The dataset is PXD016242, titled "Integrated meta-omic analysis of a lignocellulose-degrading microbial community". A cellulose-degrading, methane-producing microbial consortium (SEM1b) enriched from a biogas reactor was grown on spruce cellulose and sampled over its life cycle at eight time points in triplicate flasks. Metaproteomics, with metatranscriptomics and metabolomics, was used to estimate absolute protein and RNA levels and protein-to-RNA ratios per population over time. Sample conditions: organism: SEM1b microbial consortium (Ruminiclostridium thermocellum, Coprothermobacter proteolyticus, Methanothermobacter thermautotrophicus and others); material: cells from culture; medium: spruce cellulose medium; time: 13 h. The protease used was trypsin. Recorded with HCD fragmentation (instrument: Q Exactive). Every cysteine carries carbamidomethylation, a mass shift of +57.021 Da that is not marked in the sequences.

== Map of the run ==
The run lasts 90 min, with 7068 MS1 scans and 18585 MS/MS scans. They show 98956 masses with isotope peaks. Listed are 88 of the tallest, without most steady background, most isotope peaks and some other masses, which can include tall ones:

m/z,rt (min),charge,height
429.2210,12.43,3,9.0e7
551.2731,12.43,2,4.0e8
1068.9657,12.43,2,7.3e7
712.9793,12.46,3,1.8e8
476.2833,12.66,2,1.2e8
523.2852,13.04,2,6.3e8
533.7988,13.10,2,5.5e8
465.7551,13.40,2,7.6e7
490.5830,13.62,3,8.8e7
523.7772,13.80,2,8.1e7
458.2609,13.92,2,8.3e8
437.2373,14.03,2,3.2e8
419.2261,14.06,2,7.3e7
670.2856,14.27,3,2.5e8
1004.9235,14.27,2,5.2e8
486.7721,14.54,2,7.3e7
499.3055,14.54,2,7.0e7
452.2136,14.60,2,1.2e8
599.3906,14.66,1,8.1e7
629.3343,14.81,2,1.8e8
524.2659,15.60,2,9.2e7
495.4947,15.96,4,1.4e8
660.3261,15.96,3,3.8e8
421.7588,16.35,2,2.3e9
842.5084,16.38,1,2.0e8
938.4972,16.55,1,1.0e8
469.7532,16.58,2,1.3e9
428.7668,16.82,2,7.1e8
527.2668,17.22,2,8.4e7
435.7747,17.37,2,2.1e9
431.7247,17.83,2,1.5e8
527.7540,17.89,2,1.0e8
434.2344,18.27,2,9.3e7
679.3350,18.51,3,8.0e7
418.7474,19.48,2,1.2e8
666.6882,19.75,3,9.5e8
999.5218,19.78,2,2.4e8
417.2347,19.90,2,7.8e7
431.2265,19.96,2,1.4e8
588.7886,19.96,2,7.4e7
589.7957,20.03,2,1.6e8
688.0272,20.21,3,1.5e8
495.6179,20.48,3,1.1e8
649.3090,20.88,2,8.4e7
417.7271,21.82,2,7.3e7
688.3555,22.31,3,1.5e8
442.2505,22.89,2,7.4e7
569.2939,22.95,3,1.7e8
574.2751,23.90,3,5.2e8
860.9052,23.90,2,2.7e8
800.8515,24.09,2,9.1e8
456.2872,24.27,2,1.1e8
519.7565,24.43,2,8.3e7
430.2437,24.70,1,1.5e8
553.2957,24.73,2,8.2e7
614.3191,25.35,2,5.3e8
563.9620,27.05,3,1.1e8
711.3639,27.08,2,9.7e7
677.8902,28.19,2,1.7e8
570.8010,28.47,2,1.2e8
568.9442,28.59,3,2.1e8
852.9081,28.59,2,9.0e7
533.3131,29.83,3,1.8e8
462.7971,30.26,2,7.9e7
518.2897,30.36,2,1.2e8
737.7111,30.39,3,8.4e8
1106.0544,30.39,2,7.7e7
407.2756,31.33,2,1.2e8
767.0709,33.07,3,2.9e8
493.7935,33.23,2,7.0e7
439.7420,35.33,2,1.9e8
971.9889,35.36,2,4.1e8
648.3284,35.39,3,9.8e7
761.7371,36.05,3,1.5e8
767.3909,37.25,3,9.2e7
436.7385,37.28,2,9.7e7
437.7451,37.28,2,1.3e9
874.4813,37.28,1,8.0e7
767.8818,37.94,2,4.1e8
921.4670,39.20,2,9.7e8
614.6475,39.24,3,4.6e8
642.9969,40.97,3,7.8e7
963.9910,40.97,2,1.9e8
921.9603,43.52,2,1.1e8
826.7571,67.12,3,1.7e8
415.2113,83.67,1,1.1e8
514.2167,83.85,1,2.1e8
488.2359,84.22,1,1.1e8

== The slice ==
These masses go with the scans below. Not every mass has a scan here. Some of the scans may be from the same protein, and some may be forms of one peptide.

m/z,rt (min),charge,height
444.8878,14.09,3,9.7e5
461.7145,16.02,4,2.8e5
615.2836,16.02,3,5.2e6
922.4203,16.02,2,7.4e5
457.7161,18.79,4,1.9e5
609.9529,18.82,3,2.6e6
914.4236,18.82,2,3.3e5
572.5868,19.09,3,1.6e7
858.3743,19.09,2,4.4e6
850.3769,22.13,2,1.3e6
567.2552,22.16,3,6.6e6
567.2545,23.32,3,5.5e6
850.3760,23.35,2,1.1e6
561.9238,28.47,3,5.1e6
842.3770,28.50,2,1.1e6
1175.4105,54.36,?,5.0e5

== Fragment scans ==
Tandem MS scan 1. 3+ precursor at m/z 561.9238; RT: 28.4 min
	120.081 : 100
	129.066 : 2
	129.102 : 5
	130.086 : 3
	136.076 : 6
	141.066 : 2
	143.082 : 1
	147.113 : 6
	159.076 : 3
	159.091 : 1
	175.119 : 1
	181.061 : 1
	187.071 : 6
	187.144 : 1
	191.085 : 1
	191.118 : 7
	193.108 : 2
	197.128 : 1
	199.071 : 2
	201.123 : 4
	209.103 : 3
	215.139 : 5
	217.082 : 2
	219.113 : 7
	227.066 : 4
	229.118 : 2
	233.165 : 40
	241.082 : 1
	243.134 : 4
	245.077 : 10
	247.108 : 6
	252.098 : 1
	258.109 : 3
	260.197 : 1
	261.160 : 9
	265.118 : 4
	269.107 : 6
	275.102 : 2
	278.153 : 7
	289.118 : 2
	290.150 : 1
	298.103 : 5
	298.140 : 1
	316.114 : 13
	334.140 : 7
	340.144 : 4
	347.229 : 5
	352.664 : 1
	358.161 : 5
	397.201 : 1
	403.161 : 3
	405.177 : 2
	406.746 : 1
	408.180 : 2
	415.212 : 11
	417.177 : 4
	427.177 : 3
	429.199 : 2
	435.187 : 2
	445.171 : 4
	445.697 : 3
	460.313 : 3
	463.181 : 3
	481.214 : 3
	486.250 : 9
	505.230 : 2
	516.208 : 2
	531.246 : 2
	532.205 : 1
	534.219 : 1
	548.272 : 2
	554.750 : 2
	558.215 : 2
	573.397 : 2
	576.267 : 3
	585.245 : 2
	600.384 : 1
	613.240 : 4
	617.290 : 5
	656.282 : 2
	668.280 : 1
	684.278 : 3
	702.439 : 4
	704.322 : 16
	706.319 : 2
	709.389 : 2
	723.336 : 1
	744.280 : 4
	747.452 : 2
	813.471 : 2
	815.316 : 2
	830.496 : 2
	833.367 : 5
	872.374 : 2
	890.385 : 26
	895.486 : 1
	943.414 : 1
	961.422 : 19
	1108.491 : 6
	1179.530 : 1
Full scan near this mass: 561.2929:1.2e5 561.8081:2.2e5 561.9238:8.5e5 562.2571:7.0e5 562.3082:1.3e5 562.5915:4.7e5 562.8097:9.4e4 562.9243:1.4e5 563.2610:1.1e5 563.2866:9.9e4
First choice: FLEDAFAGESMAHMK (99%)
Protein: Chain A, Rubrerythrin From Pyrococcus Furiosus (COPRO5265_0476, B5Y7T8, Coprothermobacter proteolyticus)
Ion assignments:
  147.113 y1 +K
  278.153 y2 +M
  415.212 y3 +H
  486.250 y4 +A
  617.290 y5 +M
  704.322 y6 +S
  352.664 y6^2
  833.367 y7 +E
  890.385 y8 +G
  445.697 y8^2
  961.422 y9 +A
  481.214 y9^2
  1108.491 y10 +F
  554.750 y10^2
  1179.530 y11 +A
  261.160 b2 +FL
  505.230 b4 +ED
  576.267 b5 +A
  723.336 b6 +F
  129.102 y1-H2O
  130.086 y1-NH3
  397.201 y3-H2O
  408.180 y7-H2O^2
  872.374 y8-H2O
  943.414 y9-H2O
  233.165 a2
  548.272 a5
  129.066 AG internal
  159.076 DA-CO internal
  187.071 DA internal
  191.118 AF-CO internal
  199.071 ES-H2O internal
  209.103 AH internal
  215.139 LE-CO internal
  217.082 ES internal
  219.113 AF internal
  227.066 ED-H2O internal
  243.134 LE internal
  245.077 ED internal
  258.109 AGE internal
  269.107 HM internal
  290.150 AFA internal
  298.103 EDA-H2O internal
  316.114 EDA internal
  334.140 DAF internal
  340.144 MAH internal
  358.161 LED internal
  405.177 DAFA internal
  427.177 SMAH internal
  429.199 LEDA internal
  463.181 EDAF internal
  120.081 Imm-F

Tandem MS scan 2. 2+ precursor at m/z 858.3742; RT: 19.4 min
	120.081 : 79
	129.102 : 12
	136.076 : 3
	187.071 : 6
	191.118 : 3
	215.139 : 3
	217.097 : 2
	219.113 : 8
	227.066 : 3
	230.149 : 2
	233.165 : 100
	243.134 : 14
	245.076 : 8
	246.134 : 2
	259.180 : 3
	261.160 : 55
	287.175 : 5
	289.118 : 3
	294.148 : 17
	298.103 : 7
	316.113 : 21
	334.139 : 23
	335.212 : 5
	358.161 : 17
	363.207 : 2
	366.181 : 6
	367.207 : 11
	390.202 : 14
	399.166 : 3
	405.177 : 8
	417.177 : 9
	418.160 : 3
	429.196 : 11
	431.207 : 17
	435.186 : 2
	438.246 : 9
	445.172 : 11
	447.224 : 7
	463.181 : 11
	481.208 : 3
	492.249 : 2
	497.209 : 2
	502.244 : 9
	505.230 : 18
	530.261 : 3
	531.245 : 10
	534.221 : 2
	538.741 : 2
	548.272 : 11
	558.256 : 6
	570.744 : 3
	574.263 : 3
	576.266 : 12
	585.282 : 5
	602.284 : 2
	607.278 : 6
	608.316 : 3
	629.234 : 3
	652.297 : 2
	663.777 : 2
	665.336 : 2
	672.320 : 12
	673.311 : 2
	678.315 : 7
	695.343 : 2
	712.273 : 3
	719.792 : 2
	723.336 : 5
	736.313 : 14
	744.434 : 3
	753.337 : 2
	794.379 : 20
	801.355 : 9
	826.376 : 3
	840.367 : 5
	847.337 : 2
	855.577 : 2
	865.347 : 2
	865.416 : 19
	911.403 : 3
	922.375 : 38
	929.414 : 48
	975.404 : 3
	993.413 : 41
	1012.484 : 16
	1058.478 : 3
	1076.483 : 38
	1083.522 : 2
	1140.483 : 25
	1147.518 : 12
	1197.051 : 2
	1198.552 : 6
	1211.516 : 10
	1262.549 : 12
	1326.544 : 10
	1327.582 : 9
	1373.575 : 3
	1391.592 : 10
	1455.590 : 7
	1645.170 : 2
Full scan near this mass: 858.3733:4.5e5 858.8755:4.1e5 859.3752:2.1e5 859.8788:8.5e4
Against scan 1, this peptide measures about 31.98 Da heavier. The peaks in common include scan 1's b2, b4, b5 and b6. Shifted by that mass, divided by the ion's charge: scan 1's y6 to 736.313, y7 to 865.347, y8 to 922.375, y9 to 993.413, y9^2 to 497.209.
First choice: FLEDAFAGESM(+15.99)AHM(+15.99)K (99%)
Protein: Chain A, Rubrerythrin From Pyrococcus Furiosus (COPRO5265_0476, B5Y7T8, Coprothermobacter proteolyticus)
Ion assignments:
  294.148 y2 +M(+15.99)K
  431.207 y3 +H
  502.244 y4 +A
  736.313 y6 +SM(+15.99)
  865.347 y7 +E
  922.375 y8 +G
  993.413 y9 +A
  497.209 y9^2
  1140.483 y10 +F
  570.744 y10^2
  1211.516 y11 +A
  1326.544 y12 +D
  663.777 y12^2
  1455.590 y13 +E
  261.160 b2 +FL
  390.202 b3 +E
  505.230 b4 +D
  576.266 b5 +A
  723.336 b6 +F
  794.379 b7 +A
  129.102 y1-H2O
  230.149 y2-CH4SO
  367.207 y3-CH4SO
  438.246 y4-CH4SO
  585.282 y5-CH4SO
  801.355 y7-CH4SO
  847.337 y7-H2O
  929.414 y9-CH4SO
  975.404 y9-H2O
  1076.483 y10-CH4SO
  538.741 y10-CH4SO^2
  1147.518 y11-CH4SO
  1262.549 y12-CH4SO
  1391.592 y13-CH4SO
  558.256 b5-H2O
  233.165 a2
  548.272 a5
  695.343 a6
  826.376 prec-CH4SO^2
  187.071 DA internal
  191.118 AF-CO internal
  215.139 LE-CO internal
  219.113 AF internal
  227.066 ED-H2O internal
  243.134 LE internal
  245.076 ED internal
  298.103 EDA-H2O internal
  316.113 EDA internal
  334.139 DAF internal
  358.161 LED internal
  405.177 DAFA internal
  429.196 LEDA internal
  463.181 EDAF internal
  120.081 Imm-F

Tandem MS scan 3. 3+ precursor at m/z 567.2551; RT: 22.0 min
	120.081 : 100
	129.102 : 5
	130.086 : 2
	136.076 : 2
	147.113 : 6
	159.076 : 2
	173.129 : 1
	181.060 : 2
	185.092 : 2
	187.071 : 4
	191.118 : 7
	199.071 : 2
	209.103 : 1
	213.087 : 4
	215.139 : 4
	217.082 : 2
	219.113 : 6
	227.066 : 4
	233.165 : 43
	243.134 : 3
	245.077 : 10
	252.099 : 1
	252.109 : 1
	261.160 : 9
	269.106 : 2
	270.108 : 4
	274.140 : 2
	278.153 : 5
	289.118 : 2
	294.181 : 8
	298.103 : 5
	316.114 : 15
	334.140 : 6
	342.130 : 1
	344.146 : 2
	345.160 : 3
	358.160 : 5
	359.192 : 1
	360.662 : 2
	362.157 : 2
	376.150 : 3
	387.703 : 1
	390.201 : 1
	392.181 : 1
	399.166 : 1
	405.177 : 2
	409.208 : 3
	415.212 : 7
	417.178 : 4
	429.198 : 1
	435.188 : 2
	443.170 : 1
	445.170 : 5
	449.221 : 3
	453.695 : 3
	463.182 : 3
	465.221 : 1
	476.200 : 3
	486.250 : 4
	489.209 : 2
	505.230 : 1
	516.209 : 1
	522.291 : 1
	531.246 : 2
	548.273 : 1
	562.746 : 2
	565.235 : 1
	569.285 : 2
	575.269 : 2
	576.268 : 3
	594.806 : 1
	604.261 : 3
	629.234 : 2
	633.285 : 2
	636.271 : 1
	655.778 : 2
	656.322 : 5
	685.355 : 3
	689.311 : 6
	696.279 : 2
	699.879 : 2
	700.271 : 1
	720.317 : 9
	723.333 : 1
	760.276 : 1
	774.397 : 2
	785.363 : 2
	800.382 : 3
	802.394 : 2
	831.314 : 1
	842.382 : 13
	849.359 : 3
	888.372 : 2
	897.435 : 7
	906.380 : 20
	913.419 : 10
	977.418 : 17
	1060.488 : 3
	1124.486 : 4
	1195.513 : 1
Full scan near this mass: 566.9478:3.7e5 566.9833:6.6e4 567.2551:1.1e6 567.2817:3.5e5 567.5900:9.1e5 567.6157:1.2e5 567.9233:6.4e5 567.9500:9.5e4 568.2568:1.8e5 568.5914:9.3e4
Compared with scan 2, the neutral mass is about 15.99 Da lighter. Recurring here: scan 2's b2, b3, b4, b5 and b6. Shifted by that mass: scan 2's y2 to 278.153, y3 to 415.212, y4 to 486.250, y6 to 720.317, y7 to 849.359.
First choice: FLEDAFAGESM(+15.99)AHMK (99%)
Protein: Chain A, Rubrerythrin From Pyrococcus Furiosus (COPRO5265_0476, B5Y7T8, Coprothermobacter proteolyticus)
Ion assignments:
  147.113 y1 +K
  278.153 y2 +M
  415.212 y3 +H
  486.250 y4 +A
  633.285 y5 +M(+15.99)
  720.317 y6 +S
  360.662 y6^2
  849.359 y7 +E
  906.380 y8 +G
  453.695 y8^2
  977.418 y9 +A
  489.209 y9^2
  1124.486 y10 +F
  562.746 y10^2
  1195.513 y11 +A
  655.778 y12^2 +D
  261.160 b2 +FL
  390.201 b3 +E
  505.230 b4 +D
  576.268 b5 +A
  723.333 b6 +F
  129.102 y1-H2O
  130.086 y1-NH3
  569.285 y5-CH4SO
  656.322 y6-CH4SO
  785.363 y7-CH4SO
  842.382 y8-CH4SO
  888.372 y8-H2O
  913.419 y9-CH4SO
  1060.488 y10-CH4SO
  233.165 a2
  548.273 a5
  159.076 DA-CO internal
  187.071 DA internal
  191.118 AF-CO internal
  199.071 ES-H2O internal
  209.103 AH internal
  215.139 LE-CO internal
  217.082 ES internal
  219.113 AF internal
  227.066 ED-H2O internal
  243.134 LE internal
  245.077 ED internal
  269.106 HM internal
  298.103 EDA-H2O internal
  316.114 EDA internal
  334.140 DAF internal
  358.160 LED internal
  405.177 DAFA internal
  429.198 LEDA internal
  443.170 SM(+15.99)AH internal
  463.182 EDAF internal
  120.081 Imm-F

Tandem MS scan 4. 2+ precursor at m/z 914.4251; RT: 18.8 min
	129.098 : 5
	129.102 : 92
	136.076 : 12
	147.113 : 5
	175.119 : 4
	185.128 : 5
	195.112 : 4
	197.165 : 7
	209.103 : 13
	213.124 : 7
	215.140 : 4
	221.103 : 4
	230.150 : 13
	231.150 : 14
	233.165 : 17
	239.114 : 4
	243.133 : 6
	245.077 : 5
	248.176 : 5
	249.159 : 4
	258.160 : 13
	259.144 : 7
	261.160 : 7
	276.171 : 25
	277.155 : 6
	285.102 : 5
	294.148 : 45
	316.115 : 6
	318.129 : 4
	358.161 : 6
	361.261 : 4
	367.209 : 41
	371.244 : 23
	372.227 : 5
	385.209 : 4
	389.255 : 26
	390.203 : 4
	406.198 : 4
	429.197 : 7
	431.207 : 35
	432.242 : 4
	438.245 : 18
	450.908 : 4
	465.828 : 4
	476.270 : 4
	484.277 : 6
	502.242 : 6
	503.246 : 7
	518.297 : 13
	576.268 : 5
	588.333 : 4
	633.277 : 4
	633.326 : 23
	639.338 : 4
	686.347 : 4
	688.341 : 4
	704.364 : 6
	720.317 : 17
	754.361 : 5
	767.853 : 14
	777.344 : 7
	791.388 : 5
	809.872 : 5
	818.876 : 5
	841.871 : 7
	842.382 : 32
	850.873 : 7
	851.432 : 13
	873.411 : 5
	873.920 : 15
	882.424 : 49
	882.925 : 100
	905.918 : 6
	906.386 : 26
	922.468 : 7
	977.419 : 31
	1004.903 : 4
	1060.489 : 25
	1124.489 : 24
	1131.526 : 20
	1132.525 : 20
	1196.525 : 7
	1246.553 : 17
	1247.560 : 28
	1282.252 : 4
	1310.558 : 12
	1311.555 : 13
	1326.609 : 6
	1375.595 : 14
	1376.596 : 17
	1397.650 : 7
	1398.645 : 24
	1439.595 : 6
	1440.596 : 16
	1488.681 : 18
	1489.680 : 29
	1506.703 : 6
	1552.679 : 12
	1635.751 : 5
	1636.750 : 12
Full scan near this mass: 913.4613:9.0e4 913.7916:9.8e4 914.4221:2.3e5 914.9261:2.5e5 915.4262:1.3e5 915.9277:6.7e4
Compared with scan 2, this peptide measures about 112.10 Da heavier. Shared peaks include that scan's y2, y3 and y4.
First choice: KFLEDAFAGESMAHM(+15.99)K (99%)
Protein: Chain A, Rubrerythrin From Pyrococcus Furiosus (COPRO5265_0476, B5Y7T8, Coprothermobacter proteolyticus)
Ion assignments:
  147.113 y1 +K
  294.148 y2 +M(+15.99)
  431.207 y3 +H
  502.242 y4 +A
  720.317 y6 +SM
  906.386 y8 +GE
  977.419 y9 +A
  1124.489 y10 +F
  1310.558 y12 +DA
  1439.595 y13 +E
  1552.679 y14 +L
  276.171 b2 +KF
  389.255 b3 +L
  518.297 b4 +E
  633.326 b5 +D
  704.364 b6 +A
  851.432 b7 +F
  922.468 b8 +A
  1326.609 b12
  1397.650 b13 +A
  767.853 b14^2 +H
  129.102 y1-H2O
  230.150 y2-CH4SO
  367.209 y3-CH4SO
  438.245 y4-CH4SO
  842.382 y8-CH4SO
  1060.489 y10-CH4SO
  1131.526 y11-CH4SO
  1246.553 y12-CH4SO
  1375.595 y13-CH4SO
  1488.681 y14-CH4SO
  1635.751 y15-CH4SO
  841.871 y15-NH3^2
  258.160 b2-H2O
  259.144 b2-NH3
  371.244 b3-H2O
  372.227 b3-NH3
  686.347 b6-H2O
  248.176 a2
  361.261 a3
  882.424 prec-CH4SO^2
  905.918 prec-NH3^2
  316.115 EDA internal
  358.161 LED internal
  390.203 FLE internal
  429.197 LEDA internal
  882.925 prec-CH4SO^2 iso1
  1132.525 y11-CH4SO iso1
  1311.555 y12 iso1
  1376.596 y13-CH4SO iso1
  1489.680 y14-CH4SO iso1

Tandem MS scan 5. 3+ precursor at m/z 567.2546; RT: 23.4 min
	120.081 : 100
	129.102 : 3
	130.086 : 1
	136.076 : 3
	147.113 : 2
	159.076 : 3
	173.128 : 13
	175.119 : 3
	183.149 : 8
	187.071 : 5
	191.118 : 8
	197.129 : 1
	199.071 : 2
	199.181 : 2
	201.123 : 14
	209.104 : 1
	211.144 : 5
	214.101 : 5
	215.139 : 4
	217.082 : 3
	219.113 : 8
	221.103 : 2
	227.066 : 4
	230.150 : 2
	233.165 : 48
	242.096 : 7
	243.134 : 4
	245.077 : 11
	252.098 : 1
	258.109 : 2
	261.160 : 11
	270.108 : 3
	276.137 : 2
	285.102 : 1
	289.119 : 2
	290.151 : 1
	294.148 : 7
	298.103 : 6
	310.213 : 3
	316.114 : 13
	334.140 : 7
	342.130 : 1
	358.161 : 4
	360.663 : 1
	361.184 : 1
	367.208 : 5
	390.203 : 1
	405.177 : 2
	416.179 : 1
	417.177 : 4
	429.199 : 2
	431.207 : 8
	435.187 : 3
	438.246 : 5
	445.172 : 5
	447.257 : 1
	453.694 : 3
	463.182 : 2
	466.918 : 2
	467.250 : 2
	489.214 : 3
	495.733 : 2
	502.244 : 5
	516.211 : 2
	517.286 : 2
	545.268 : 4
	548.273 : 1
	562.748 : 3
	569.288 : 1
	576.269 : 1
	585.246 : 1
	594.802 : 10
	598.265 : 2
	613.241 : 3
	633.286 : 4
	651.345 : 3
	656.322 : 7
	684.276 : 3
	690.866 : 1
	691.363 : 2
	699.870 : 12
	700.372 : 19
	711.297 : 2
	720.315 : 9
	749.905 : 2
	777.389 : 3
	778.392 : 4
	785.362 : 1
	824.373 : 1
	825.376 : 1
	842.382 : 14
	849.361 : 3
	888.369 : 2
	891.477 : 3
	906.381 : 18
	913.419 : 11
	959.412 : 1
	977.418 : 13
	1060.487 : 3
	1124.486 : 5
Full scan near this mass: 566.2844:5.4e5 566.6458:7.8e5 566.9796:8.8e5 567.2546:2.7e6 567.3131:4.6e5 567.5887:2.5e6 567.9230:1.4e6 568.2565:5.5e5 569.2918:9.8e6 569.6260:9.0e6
The same precursor as scan 3. A modification may sit on another residue here, which would move the fragments between the two sites. Recurring here: that scan's y6^2, y7, y8, y8^2, y9, y9^2, y10 and y10^2.
First choice: FLEDAFAGESMAHM(+15.99)K (99%)
Protein: Chain A, Rubrerythrin From Pyrococcus Furiosus (COPRO5265_0476, B5Y7T8, Coprothermobacter proteolyticus)
Ion assignments:
  147.113 y1 +K
  294.148 y2 +M(+15.99)
  431.207 y3 +H
  502.244 y4 +A
  633.286 y5 +M
  720.315 y6 +S
  360.663 y6^2
  849.361 y7 +E
  906.381 y8 +G
  453.694 y8^2
  977.418 y9 +A
  489.214 y9^2
  1124.486 y10 +F
  562.748 y10^2
  598.265 y11^2 +A
  261.160 b2 +FL
  390.203 b3 +E
  576.269 b5 +DA
  129.102 y1-H2O
  130.086 y1-NH3
  230.150 y2-CH4SO
  276.137 y2-H2O
  367.208 y3-CH4SO
  438.246 y4-CH4SO
  569.288 y5-CH4SO
  656.322 y6-CH4SO
  785.362 y7-CH4SO
  416.179 y7-H2O^2
  842.382 y8-CH4SO
  888.369 y8-H2O
  913.419 y9-CH4SO
  959.412 y9-H2O
  1060.487 y10-CH4SO
  711.297 y13-H2O^2
  233.165 a2
  548.273 a5
  159.076 DA-CO internal
  187.071 DA internal
  191.118 AF-CO internal
  199.071 ES-H2O internal
  209.104 AH internal
  215.139 LE-CO internal
  217.082 ES internal
  219.113 AF internal
  227.066 ED-H2O internal
  243.134 LE internal
  245.077 ED internal
  258.109 AGE internal
  285.102 HM(+15.99) internal
  290.151 AFA internal
  298.103 EDA-H2O internal
  316.114 EDA internal
  334.140 DAF internal
  358.161 LED internal
  405.177 DAFA internal
  429.199 LEDA internal
  463.182 EDAF internal
  120.081 Imm-F

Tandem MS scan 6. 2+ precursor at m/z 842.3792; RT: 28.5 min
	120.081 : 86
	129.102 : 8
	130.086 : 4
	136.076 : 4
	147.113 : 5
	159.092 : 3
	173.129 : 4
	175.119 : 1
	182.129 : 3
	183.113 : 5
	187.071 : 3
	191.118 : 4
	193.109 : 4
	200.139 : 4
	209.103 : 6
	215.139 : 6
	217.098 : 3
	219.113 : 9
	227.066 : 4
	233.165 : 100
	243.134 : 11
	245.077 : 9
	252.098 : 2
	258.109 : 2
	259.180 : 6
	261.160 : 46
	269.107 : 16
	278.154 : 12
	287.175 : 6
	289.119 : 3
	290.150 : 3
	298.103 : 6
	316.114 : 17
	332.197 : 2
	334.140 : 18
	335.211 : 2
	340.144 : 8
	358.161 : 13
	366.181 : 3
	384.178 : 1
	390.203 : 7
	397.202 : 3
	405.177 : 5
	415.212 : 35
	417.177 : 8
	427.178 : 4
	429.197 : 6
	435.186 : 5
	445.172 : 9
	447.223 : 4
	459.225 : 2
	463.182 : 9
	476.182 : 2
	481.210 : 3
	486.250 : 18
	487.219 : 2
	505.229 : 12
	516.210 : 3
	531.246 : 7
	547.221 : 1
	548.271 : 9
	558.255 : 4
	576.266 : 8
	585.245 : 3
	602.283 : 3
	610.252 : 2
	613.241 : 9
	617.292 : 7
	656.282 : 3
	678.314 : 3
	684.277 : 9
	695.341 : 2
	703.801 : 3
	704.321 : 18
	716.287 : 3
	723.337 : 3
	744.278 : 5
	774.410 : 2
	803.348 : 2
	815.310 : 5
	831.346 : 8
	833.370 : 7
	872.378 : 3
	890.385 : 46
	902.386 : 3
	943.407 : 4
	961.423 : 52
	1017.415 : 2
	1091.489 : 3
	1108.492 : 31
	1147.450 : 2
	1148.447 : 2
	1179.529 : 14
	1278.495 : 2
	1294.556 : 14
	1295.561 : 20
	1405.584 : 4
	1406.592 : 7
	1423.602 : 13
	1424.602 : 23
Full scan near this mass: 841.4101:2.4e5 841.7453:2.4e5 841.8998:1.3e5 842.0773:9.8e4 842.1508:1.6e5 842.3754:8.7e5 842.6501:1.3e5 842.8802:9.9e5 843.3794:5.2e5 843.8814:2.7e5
The same neutral mass as scan 1, at another charge and at about the same time. The peaks in common include that scan's y4, y5, y6, y7, y8, y9, y10 and y11.
First choice: FLEDAFAGESMAHMK (99%)
Protein: Chain A, Rubrerythrin From Pyrococcus Furiosus (COPRO5265_0476, B5Y7T8, Coprothermobacter proteolyticus)
Ion assignments:
  147.113 y1 +K
  278.154 y2 +M
  415.212 y3 +H
  486.250 y4 +A
  617.292 y5 +M
  704.321 y6 +S
  833.370 y7 +E
  890.385 y8 +G
  961.423 y9 +A
  1108.492 y10 +F
  1179.529 y11 +A
  1294.556 y12 +D
  1423.602 y13 +E
  261.160 b2 +FL
  390.203 b3 +E
  505.229 b4 +D
  576.266 b5 +A
  723.337 b6 +F
  703.801 b13^2
  129.102 y1-H2O
  130.086 y1-NH3
  397.202 y3-H2O
  872.378 y8-H2O
  943.407 y9-H2O
  1405.584 y13-H2O
  487.219 b4-H2O
  558.255 b5-H2O
  233.165 a2
  548.271 a5
  695.341 a6
  187.071 DA internal
  191.118 AF-CO internal
  209.103 AH internal
  215.139 LE-CO internal
  219.113 AF internal
  227.066 ED-H2O internal
  243.134 LE internal
  245.077 ED internal
  258.109 AGE internal
  269.107 HM internal
  290.150 AFA internal
  298.103 EDA-H2O internal
  316.114 EDA internal
  334.140 DAF internal
  340.144 MAH internal
  358.161 LED internal
  405.177 DAFA internal
  427.178 SMAH internal
  429.197 LEDA internal
  463.182 EDAF internal
  120.081 Imm-F
  1295.561 y12 iso1
  1424.602 y13 iso1

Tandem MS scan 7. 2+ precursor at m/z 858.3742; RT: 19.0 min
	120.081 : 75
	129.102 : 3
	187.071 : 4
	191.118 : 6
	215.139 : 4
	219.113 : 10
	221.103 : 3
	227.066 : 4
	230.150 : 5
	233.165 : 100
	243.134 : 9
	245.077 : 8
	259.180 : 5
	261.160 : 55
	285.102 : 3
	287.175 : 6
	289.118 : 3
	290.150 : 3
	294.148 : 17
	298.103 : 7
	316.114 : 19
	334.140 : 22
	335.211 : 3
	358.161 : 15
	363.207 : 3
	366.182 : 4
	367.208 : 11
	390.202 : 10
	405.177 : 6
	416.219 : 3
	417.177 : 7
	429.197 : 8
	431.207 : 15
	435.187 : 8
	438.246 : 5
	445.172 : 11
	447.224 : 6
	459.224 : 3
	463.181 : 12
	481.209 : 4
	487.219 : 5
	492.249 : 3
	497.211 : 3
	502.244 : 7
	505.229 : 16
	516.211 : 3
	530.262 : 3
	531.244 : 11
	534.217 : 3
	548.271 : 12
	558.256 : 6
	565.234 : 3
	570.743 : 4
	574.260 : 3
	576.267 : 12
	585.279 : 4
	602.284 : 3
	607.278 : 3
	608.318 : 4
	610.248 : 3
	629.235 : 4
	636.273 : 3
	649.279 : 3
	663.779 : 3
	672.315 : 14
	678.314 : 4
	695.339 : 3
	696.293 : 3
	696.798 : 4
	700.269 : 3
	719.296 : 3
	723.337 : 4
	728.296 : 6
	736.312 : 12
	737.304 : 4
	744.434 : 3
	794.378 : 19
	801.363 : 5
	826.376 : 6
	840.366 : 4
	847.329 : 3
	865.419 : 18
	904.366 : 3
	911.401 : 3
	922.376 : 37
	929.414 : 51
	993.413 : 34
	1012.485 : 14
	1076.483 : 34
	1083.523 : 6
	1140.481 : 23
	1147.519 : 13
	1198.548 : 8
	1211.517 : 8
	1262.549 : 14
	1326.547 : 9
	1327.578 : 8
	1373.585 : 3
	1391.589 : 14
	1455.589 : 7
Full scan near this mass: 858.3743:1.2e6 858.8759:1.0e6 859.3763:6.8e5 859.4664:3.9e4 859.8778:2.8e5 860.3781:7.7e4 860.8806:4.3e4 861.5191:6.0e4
The same precursor as scan 2 and at about the same time. Recurring here: that scan's y9, y9^2, y10, y10^2, y11, y12, y12^2 and y13.
First choice: FLEDAFAGESM(+15.99)AHM(+15.99)K (99%)
Protein: Chain A, Rubrerythrin From Pyrococcus Furiosus (COPRO5265_0476, B5Y7T8, Coprothermobacter proteolyticus)
Ion assignments:
  294.148 y2 +M(+15.99)K
  431.207 y3 +H
  502.244 y4 +A
  649.279 y5 +M(+15.99)
  736.312 y6 +S
  922.376 y8 +GE
  993.413 y9 +A
  497.211 y9^2
  1140.481 y10 +F
  570.743 y10^2
  1211.517 y11 +A
  1326.547 y12 +D
  663.779 y12^2
  1455.589 y13 +E
  728.296 y13^2
  261.160 b2 +FL
  390.202 b3 +E
  505.229 b4 +D
  576.267 b5 +A
  723.337 b6 +F
  794.378 b7 +A
  129.102 y1-H2O
  230.150 y2-CH4SO
  367.208 y3-CH4SO
  438.246 y4-CH4SO
  585.279 y5-CH4SO
  672.315 y6-CH4SO
  904.366 y8-H2O
  929.414 y9-CH4SO
  1076.483 y10-CH4SO
  1147.519 y11-CH4SO
  1262.549 y12-CH4SO
  1391.589 y13-CH4SO
  487.219 b4-H2O
  558.256 b5-H2O
  233.165 a2
  548.271 a5
  695.339 a6
  826.376 prec-CH4SO^2
  187.071 DA internal
  191.118 AF-CO internal
  215.139 LE-CO internal
  219.113 AF internal
  227.066 ED-H2O internal
  243.134 LE internal
  245.077 ED internal
  285.102 HM(+15.99) internal
  290.150 AFA internal
  298.103 EDA-H2O internal
  316.114 EDA internal
  334.140 DAF internal
  358.161 LED internal
  405.177 DAFA internal
  429.197 LEDA internal
  463.181 EDAF internal
  120.081 Imm-F

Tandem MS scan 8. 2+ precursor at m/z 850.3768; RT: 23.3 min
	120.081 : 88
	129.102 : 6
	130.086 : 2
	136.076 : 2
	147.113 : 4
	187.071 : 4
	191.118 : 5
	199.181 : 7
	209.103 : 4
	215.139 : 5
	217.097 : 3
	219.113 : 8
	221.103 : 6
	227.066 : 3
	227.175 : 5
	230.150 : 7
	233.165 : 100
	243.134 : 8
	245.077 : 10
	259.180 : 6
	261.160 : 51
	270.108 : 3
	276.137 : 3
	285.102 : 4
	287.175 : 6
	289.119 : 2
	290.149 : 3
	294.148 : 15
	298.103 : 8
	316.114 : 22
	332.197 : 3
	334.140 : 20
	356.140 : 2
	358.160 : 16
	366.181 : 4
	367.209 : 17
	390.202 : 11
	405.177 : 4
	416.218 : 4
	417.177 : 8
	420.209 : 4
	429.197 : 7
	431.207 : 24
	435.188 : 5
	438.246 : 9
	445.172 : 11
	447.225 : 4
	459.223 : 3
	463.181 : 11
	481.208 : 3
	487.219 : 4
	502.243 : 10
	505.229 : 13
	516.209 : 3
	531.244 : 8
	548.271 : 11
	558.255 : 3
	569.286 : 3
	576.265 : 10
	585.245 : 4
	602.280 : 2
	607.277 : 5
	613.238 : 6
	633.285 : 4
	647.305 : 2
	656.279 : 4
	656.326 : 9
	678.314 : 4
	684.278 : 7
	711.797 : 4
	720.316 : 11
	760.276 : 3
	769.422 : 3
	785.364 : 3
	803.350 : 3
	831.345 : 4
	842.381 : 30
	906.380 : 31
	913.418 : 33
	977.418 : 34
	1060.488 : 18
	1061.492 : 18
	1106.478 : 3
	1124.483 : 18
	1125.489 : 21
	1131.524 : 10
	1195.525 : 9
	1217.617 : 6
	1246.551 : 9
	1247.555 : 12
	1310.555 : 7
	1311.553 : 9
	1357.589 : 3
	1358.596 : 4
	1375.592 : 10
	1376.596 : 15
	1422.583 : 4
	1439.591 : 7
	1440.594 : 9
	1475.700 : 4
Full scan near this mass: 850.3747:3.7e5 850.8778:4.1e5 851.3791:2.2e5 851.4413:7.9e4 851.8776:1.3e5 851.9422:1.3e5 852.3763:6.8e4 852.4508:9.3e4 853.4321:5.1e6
Same neutral mass as scan 5, at another charge and at about the same time. Shared peaks include that scan's y2, y3, y4, y5, y6, y8, y9 and y10.
First choice: FLEDAFAGESMAHM(+15.99)K (99%)
Protein: Chain A, Rubrerythrin From Pyrococcus Furiosus (COPRO5265_0476, B5Y7T8, Coprothermobacter proteolyticus)
Ion assignments:
  147.113 y1 +K
  294.148 y2 +M(+15.99)
  431.207 y3 +H
  502.243 y4 +A
  633.285 y5 +M
  720.316 y6 +S
  906.380 y8 +GE
  977.418 y9 +A
  1124.483 y10 +F
  1195.525 y11 +A
  1310.555 y12 +D
  1439.591 y13 +E
  261.160 b2 +FL
  390.202 b3 +E
  505.229 b4 +D
  576.265 b5 +A
  129.102 y1-H2O
  130.086 y1-NH3
  230.150 y2-CH4SO
  276.137 y2-H2O
  367.209 y3-CH4SO
  438.246 y4-CH4SO
  569.286 y5-CH4SO
  785.364 y7-CH4SO
  831.345 y7-H2O
  842.381 y8-CH4SO
  913.418 y9-CH4SO
  1060.488 y10-CH4SO
  1106.478 y10-H2O
  1131.524 y11-CH4SO
  1246.551 y12-CH4SO
  1375.592 y13-CH4SO
  487.219 b4-H2O
  558.255 b5-H2O
  233.165 a2
  548.271 a5
  187.071 DA internal
  191.118 AF-CO internal
  209.103 AH internal
  215.139 LE-CO internal
  219.113 AF internal
  227.066 ED-H2O internal
  243.134 LE internal
  245.077 ED internal
  285.102 HM(+15.99) internal
  290.149 AFA internal
  298.103 EDA-H2O internal
  316.114 EDA internal
  334.140 DAF internal
  356.140 AHM(+15.99) internal
  358.160 LED internal
  405.177 DAFA internal
  429.197 LEDA internal
  463.181 EDAF internal
  120.081 Imm-F
  1061.492 y10-CH4SO iso1
  1125.489 y10 iso1
  1247.555 y12-CH4SO iso1
  1311.553 y12 iso1
  1376.596 y13-CH4SO iso1
  1440.594 y13 iso1

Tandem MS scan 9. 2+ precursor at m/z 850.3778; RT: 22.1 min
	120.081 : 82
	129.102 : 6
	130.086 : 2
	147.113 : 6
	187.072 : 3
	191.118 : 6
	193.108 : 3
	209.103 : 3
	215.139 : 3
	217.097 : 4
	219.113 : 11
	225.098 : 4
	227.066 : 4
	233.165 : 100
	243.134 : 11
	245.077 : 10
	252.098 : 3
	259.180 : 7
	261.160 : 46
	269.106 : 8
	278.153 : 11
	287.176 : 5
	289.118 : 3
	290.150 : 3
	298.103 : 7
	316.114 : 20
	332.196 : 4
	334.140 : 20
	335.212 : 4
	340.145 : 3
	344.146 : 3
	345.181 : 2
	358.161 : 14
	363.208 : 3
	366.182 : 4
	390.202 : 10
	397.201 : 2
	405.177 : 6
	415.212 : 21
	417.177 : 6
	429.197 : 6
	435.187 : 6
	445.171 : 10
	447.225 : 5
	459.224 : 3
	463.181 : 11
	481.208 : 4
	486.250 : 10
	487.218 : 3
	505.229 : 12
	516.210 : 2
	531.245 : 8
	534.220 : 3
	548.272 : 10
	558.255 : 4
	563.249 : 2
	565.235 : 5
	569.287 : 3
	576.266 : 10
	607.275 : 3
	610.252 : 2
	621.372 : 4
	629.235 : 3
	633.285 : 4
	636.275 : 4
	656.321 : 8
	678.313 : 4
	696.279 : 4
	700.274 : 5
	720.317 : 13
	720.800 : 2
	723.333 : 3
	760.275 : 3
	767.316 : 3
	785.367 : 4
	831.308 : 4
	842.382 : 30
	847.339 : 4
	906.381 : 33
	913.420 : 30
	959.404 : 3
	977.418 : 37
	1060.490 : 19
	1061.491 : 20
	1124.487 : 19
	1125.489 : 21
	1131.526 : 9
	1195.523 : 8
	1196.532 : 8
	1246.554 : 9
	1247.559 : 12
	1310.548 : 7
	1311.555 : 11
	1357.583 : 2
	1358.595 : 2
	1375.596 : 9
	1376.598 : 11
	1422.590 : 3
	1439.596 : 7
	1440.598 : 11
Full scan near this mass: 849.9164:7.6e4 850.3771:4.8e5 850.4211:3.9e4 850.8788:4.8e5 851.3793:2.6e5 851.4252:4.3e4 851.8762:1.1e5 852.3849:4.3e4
Same neutral mass as scan 5, at another charge. A modification may sit on another residue here, which would move the fragments between the two sites. Shared peaks include scan 5's b3, b5, y1, y5, y6, y8, y9 and y10.
First choice: FLEDAFAGESM(+15.99)AHMK (99%)
Protein: Chain A, Rubrerythrin From Pyrococcus Furiosus (COPRO5265_0476, B5Y7T8, Coprothermobacter proteolyticus)
Ion assignments:
  147.113 y1 +K
  278.153 y2 +M
  415.212 y3 +H
  486.250 y4 +A
  633.285 y5 +M(+15.99)
  720.317 y6 +S
  906.381 y8 +GE
  977.418 y9 +A
  1124.487 y10 +F
  1195.523 y11 +A
  1310.548 y12 +D
  1439.596 y13 +E
  261.160 b2 +FL
  390.202 b3 +E
  505.229 b4 +D
  576.266 b5 +A
  723.333 b6 +F
  1422.590 b13
  129.102 y1-H2O
  130.086 y1-NH3
  397.201 y3-H2O
  569.287 y5-CH4SO
  656.321 y6-CH4SO
  842.382 y8-CH4SO
  913.420 y9-CH4SO
  959.404 y9-H2O
  1060.490 y10-CH4SO
  1131.526 y11-CH4SO
  1246.554 y12-CH4SO
  1375.596 y13-CH4SO
  487.218 b4-H2O
  558.255 b5-H2O
  1358.595 b13-CH4SO
  233.165 a2
  548.272 a5
  187.072 DA internal
  191.118 AF-CO internal
  209.103 AH internal
  215.139 LE-CO internal
  219.113 AF internal
  227.066 ED-H2O internal
  243.134 LE internal
  245.077 ED internal
  269.106 HM internal
  290.150 AFA internal
  298.103 EDA-H2O internal
  316.114 EDA internal
  334.140 DAF internal
  340.145 AHM internal
  358.161 LED internal
  405.177 DAFA internal
  429.197 LEDA internal
  463.181 EDAF internal
  120.081 Imm-F
  1061.491 y10-CH4SO iso1
  1125.489 y10 iso1
  1196.532 y11 iso1
  1247.559 y12-CH4SO iso1
  1311.555 y12 iso1
  1376.598 y13-CH4SO iso1
  1440.598 y13 iso1

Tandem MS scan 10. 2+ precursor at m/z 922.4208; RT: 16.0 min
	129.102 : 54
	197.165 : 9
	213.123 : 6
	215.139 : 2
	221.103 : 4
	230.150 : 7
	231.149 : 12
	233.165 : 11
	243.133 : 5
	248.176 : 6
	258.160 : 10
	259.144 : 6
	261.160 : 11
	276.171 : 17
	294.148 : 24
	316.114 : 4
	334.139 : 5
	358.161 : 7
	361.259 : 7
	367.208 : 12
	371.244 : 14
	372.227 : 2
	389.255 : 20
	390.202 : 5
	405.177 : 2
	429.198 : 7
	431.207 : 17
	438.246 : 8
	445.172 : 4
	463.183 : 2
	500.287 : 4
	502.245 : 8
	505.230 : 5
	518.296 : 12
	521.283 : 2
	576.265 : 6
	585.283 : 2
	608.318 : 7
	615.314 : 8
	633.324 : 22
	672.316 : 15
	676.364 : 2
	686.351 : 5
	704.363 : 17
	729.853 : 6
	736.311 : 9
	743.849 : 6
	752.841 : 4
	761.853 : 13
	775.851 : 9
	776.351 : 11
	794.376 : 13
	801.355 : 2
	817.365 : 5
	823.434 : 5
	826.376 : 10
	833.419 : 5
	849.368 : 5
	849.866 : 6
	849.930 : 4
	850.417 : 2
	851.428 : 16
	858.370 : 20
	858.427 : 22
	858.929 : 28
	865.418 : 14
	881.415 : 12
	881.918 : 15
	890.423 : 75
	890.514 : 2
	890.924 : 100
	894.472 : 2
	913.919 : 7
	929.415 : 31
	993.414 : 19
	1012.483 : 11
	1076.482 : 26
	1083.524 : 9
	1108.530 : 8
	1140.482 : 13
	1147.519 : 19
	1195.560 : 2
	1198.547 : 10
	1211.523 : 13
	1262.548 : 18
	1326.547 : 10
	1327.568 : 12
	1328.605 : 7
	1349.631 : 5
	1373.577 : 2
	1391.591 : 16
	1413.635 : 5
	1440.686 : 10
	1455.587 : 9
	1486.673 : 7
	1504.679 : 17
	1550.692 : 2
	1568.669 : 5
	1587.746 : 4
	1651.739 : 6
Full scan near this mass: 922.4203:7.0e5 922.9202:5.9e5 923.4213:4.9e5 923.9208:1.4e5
Relative to scan 4, this peptide measures about 15.99 Da heavier. The peaks in common include scan 4's b3, b4, b5, b6, b7, y2, y3 and y4. Moved by the same mass, divided by the ion's charge: that scan's b13 to 1413.635, b14^2 to 775.851, y6 to 736.311, y9 to 993.414, y10 to 1140.482.
First choice: KFLEDAFAGESM(+15.99)AHM(+15.99)K (99%)
Protein: Chain A, Rubrerythrin From Pyrococcus Furiosus (COPRO5265_0476, B5Y7T8, Coprothermobacter proteolyticus)
Ion assignments:
  294.148 y2 +M(+15.99)K
  431.207 y3 +H
  502.245 y4 +A
  736.311 y6 +SM(+15.99)
  993.414 y9 +AGE
  1140.482 y10 +F
  1211.523 y11 +A
  1326.547 y12 +D
  1455.587 y13 +E
  1568.669 y14 +L
  858.370 y15^2 +F
  276.171 b2 +KF
  389.255 b3 +L
  518.296 b4 +E
  633.324 b5 +D
  704.363 b6 +A
  851.428 b7 +F
  1108.530 b10 +AGE
  1195.560 b11 +S
  1413.635 b13 +M(+15.99)A
  1550.692 b14 +H
  775.851 b14^2
  849.368 b15^2 +M(+15.99)
  129.102 y1-H2O
  230.150 y2-CH4SO
  367.208 y3-CH4SO
  438.246 y4-CH4SO
  585.283 y5-CH4SO
  672.316 y6-CH4SO
  801.355 y7-CH4SO
  929.415 y9-CH4SO
  1076.482 y10-CH4SO
  1147.519 y11-CH4SO
  1262.548 y12-CH4SO
  1391.591 y13-CH4SO
  1504.679 y14-CH4SO
  1651.739 y15-CH4SO
  826.376 y15-CH4SO^2
  849.866 y15-NH3^2
  258.160 b2-H2O
  259.144 b2-NH3
  371.244 b3-H2O
  372.227 b3-NH3
  500.287 b4-H2O
  615.314 b5-H2O
  686.351 b6-H2O
  833.419 b7-H2O
  1349.631 b13-CH4SO
  248.176 a2
  361.259 a3
  676.364 a6
  823.434 a7
  890.423 prec-CH4SO^2
  316.114 EDA internal
  334.139 DAF internal
  358.161 LED internal
  390.202 FLE internal
  405.177 DAFA internal
  429.198 LEDA internal
  463.183 EDAF internal
  505.230 FLED internal
  776.351 b14^2 iso1
  890.924 prec-CH4SO^2 iso1

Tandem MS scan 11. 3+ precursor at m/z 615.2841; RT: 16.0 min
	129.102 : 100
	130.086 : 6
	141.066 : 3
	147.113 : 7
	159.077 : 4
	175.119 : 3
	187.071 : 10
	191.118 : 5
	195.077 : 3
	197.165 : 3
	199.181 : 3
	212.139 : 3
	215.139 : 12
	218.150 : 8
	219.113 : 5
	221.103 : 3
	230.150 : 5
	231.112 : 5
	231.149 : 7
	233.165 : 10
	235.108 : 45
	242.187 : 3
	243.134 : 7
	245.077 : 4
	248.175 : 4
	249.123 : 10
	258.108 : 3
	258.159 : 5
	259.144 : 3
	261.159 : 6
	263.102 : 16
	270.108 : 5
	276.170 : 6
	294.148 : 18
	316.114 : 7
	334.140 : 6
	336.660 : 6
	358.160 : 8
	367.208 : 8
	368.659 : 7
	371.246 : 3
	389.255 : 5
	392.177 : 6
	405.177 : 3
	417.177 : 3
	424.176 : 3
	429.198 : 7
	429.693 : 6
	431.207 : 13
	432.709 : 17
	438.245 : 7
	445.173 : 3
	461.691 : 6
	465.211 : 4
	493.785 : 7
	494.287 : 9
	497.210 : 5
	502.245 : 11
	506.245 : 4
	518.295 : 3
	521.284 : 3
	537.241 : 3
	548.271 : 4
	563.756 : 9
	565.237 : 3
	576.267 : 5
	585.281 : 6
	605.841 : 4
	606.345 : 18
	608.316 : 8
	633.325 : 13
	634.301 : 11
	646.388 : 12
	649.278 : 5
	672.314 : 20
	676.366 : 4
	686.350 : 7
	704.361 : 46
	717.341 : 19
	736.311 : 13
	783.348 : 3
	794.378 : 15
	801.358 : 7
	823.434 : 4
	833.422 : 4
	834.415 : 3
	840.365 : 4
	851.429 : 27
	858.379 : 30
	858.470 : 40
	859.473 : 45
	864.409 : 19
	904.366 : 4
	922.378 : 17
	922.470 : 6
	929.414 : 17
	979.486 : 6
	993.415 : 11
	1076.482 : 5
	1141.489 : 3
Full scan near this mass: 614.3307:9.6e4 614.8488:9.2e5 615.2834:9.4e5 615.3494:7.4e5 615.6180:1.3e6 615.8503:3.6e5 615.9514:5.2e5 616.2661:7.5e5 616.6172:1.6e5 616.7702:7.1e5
Same neutral mass as scan 10, in a different charge state and at about the same time. Recurring here: scan 10's b6, b7, y2, y3, y4, y6, y9 and y15^2.
First choice: KFLEDAFAGESM(+15.99)AHM(+15.99)K (99%)
Protein: Chain A, Rubrerythrin From Pyrococcus Furiosus (COPRO5265_0476, B5Y7T8, Coprothermobacter proteolyticus)
Ion assignments:
  147.113 y1 +K
  294.148 y2 +M(+15.99)
  431.207 y3 +H
  502.245 y4 +A
  649.278 y5 +M(+15.99)
  736.311 y6 +S
  368.659 y6^2
  922.378 y8 +GE
  461.691 y8^2
  993.415 y9 +A
  497.210 y9^2
  858.379 y15^2
  276.170 b2 +KF
  389.255 b3 +L
  518.295 b4 +E
  633.325 b5 +D
  704.361 b6 +A
  851.429 b7 +F
  922.470 b8 +A
  979.486 b9 +G
  129.102 y1-H2O
  130.086 y1-NH3
  230.150 y2-CH4SO
  367.208 y3-CH4SO
  438.245 y4-CH4SO
  585.281 y5-CH4SO
  672.314 y6-CH4SO
  336.660 y6-CH4SO^2
  801.358 y7-CH4SO
  424.176 y7-H2O^2
  904.366 y8-H2O
  429.693 y8-CH4SO^2
  929.414 y9-CH4SO
  465.211 y9-CH4SO^2
  1076.482 y10-CH4SO
  258.159 b2-H2O
  259.144 b2-NH3
  371.246 b3-H2O
  686.350 b6-H2O
  833.422 b7-H2O
  840.365 b15-H2O^2
  248.175 a2
  676.366 a6
  823.434 a7
  258.108 AGE internal
  316.114 EDA internal
  334.140 DAF internal
  358.160 LED internal
  405.177 DAFA internal
  429.198 LEDA internal

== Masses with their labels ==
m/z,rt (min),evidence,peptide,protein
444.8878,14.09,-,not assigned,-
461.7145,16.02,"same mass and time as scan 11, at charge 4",KFLEDAFAGESM(+15.99)AHM(+15.99)K,"Chain A, Rubrerythrin From Pyrococcus Furiosus (B5Y7T8)"
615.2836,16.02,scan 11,KFLEDAFAGESM(+15.99)AHM(+15.99)K,"Chain A, Rubrerythrin From Pyrococcus Furiosus (B5Y7T8)"
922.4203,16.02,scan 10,KFLEDAFAGESM(+15.99)AHM(+15.99)K,"Chain A, Rubrerythrin From Pyrococcus Furiosus (B5Y7T8)"
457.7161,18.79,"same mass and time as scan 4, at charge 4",KFLEDAFAGESMAHM(+15.99)K,"Chain A, Rubrerythrin From Pyrococcus Furiosus (B5Y7T8)"
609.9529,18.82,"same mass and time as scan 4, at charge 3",KFLEDAFAGESMAHM(+15.99)K,"Chain A, Rubrerythrin From Pyrococcus Furiosus (B5Y7T8)"
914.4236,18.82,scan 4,KFLEDAFAGESMAHM(+15.99)K,"Chain A, Rubrerythrin From Pyrococcus Furiosus (B5Y7T8)"
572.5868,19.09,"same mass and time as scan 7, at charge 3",FLEDAFAGESM(+15.99)AHM(+15.99)K,"Chain A, Rubrerythrin From Pyrococcus Furiosus (B5Y7T8)"
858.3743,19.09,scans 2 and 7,FLEDAFAGESM(+15.99)AHM(+15.99)K,"Chain A, Rubrerythrin From Pyrococcus Furiosus (B5Y7T8)"
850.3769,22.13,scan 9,FLEDAFAGESM(+15.99)AHMK,"Chain A, Rubrerythrin From Pyrococcus Furiosus (B5Y7T8)"
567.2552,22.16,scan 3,FLEDAFAGESM(+15.99)AHMK,"Chain A, Rubrerythrin From Pyrococcus Furiosus (B5Y7T8)"
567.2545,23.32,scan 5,FLEDAFAGESMAHM(+15.99)K,"Chain A, Rubrerythrin From Pyrococcus Furiosus (B5Y7T8)"
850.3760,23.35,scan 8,FLEDAFAGESMAHM(+15.99)K,"Chain A, Rubrerythrin From Pyrococcus Furiosus (B5Y7T8)"
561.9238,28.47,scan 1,FLEDAFAGESMAHMK,"Chain A, Rubrerythrin From Pyrococcus Furiosus (B5Y7T8)"
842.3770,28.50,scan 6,FLEDAFAGESMAHMK,"Chain A, Rubrerythrin From Pyrococcus Furiosus (B5Y7T8)"
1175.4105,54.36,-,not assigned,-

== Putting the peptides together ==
- Scans 1, 2, 3, 4, 5, 6, 7, 8, 9, 10 and 11: 2 peptides of Chain A, Rubrerythrin From Pyrococcus Furiosus (COPRO5265_0476, B5Y7T8, Coprothermobacter proteolyticus). These scans cover residues 7-22 of its 169 residues.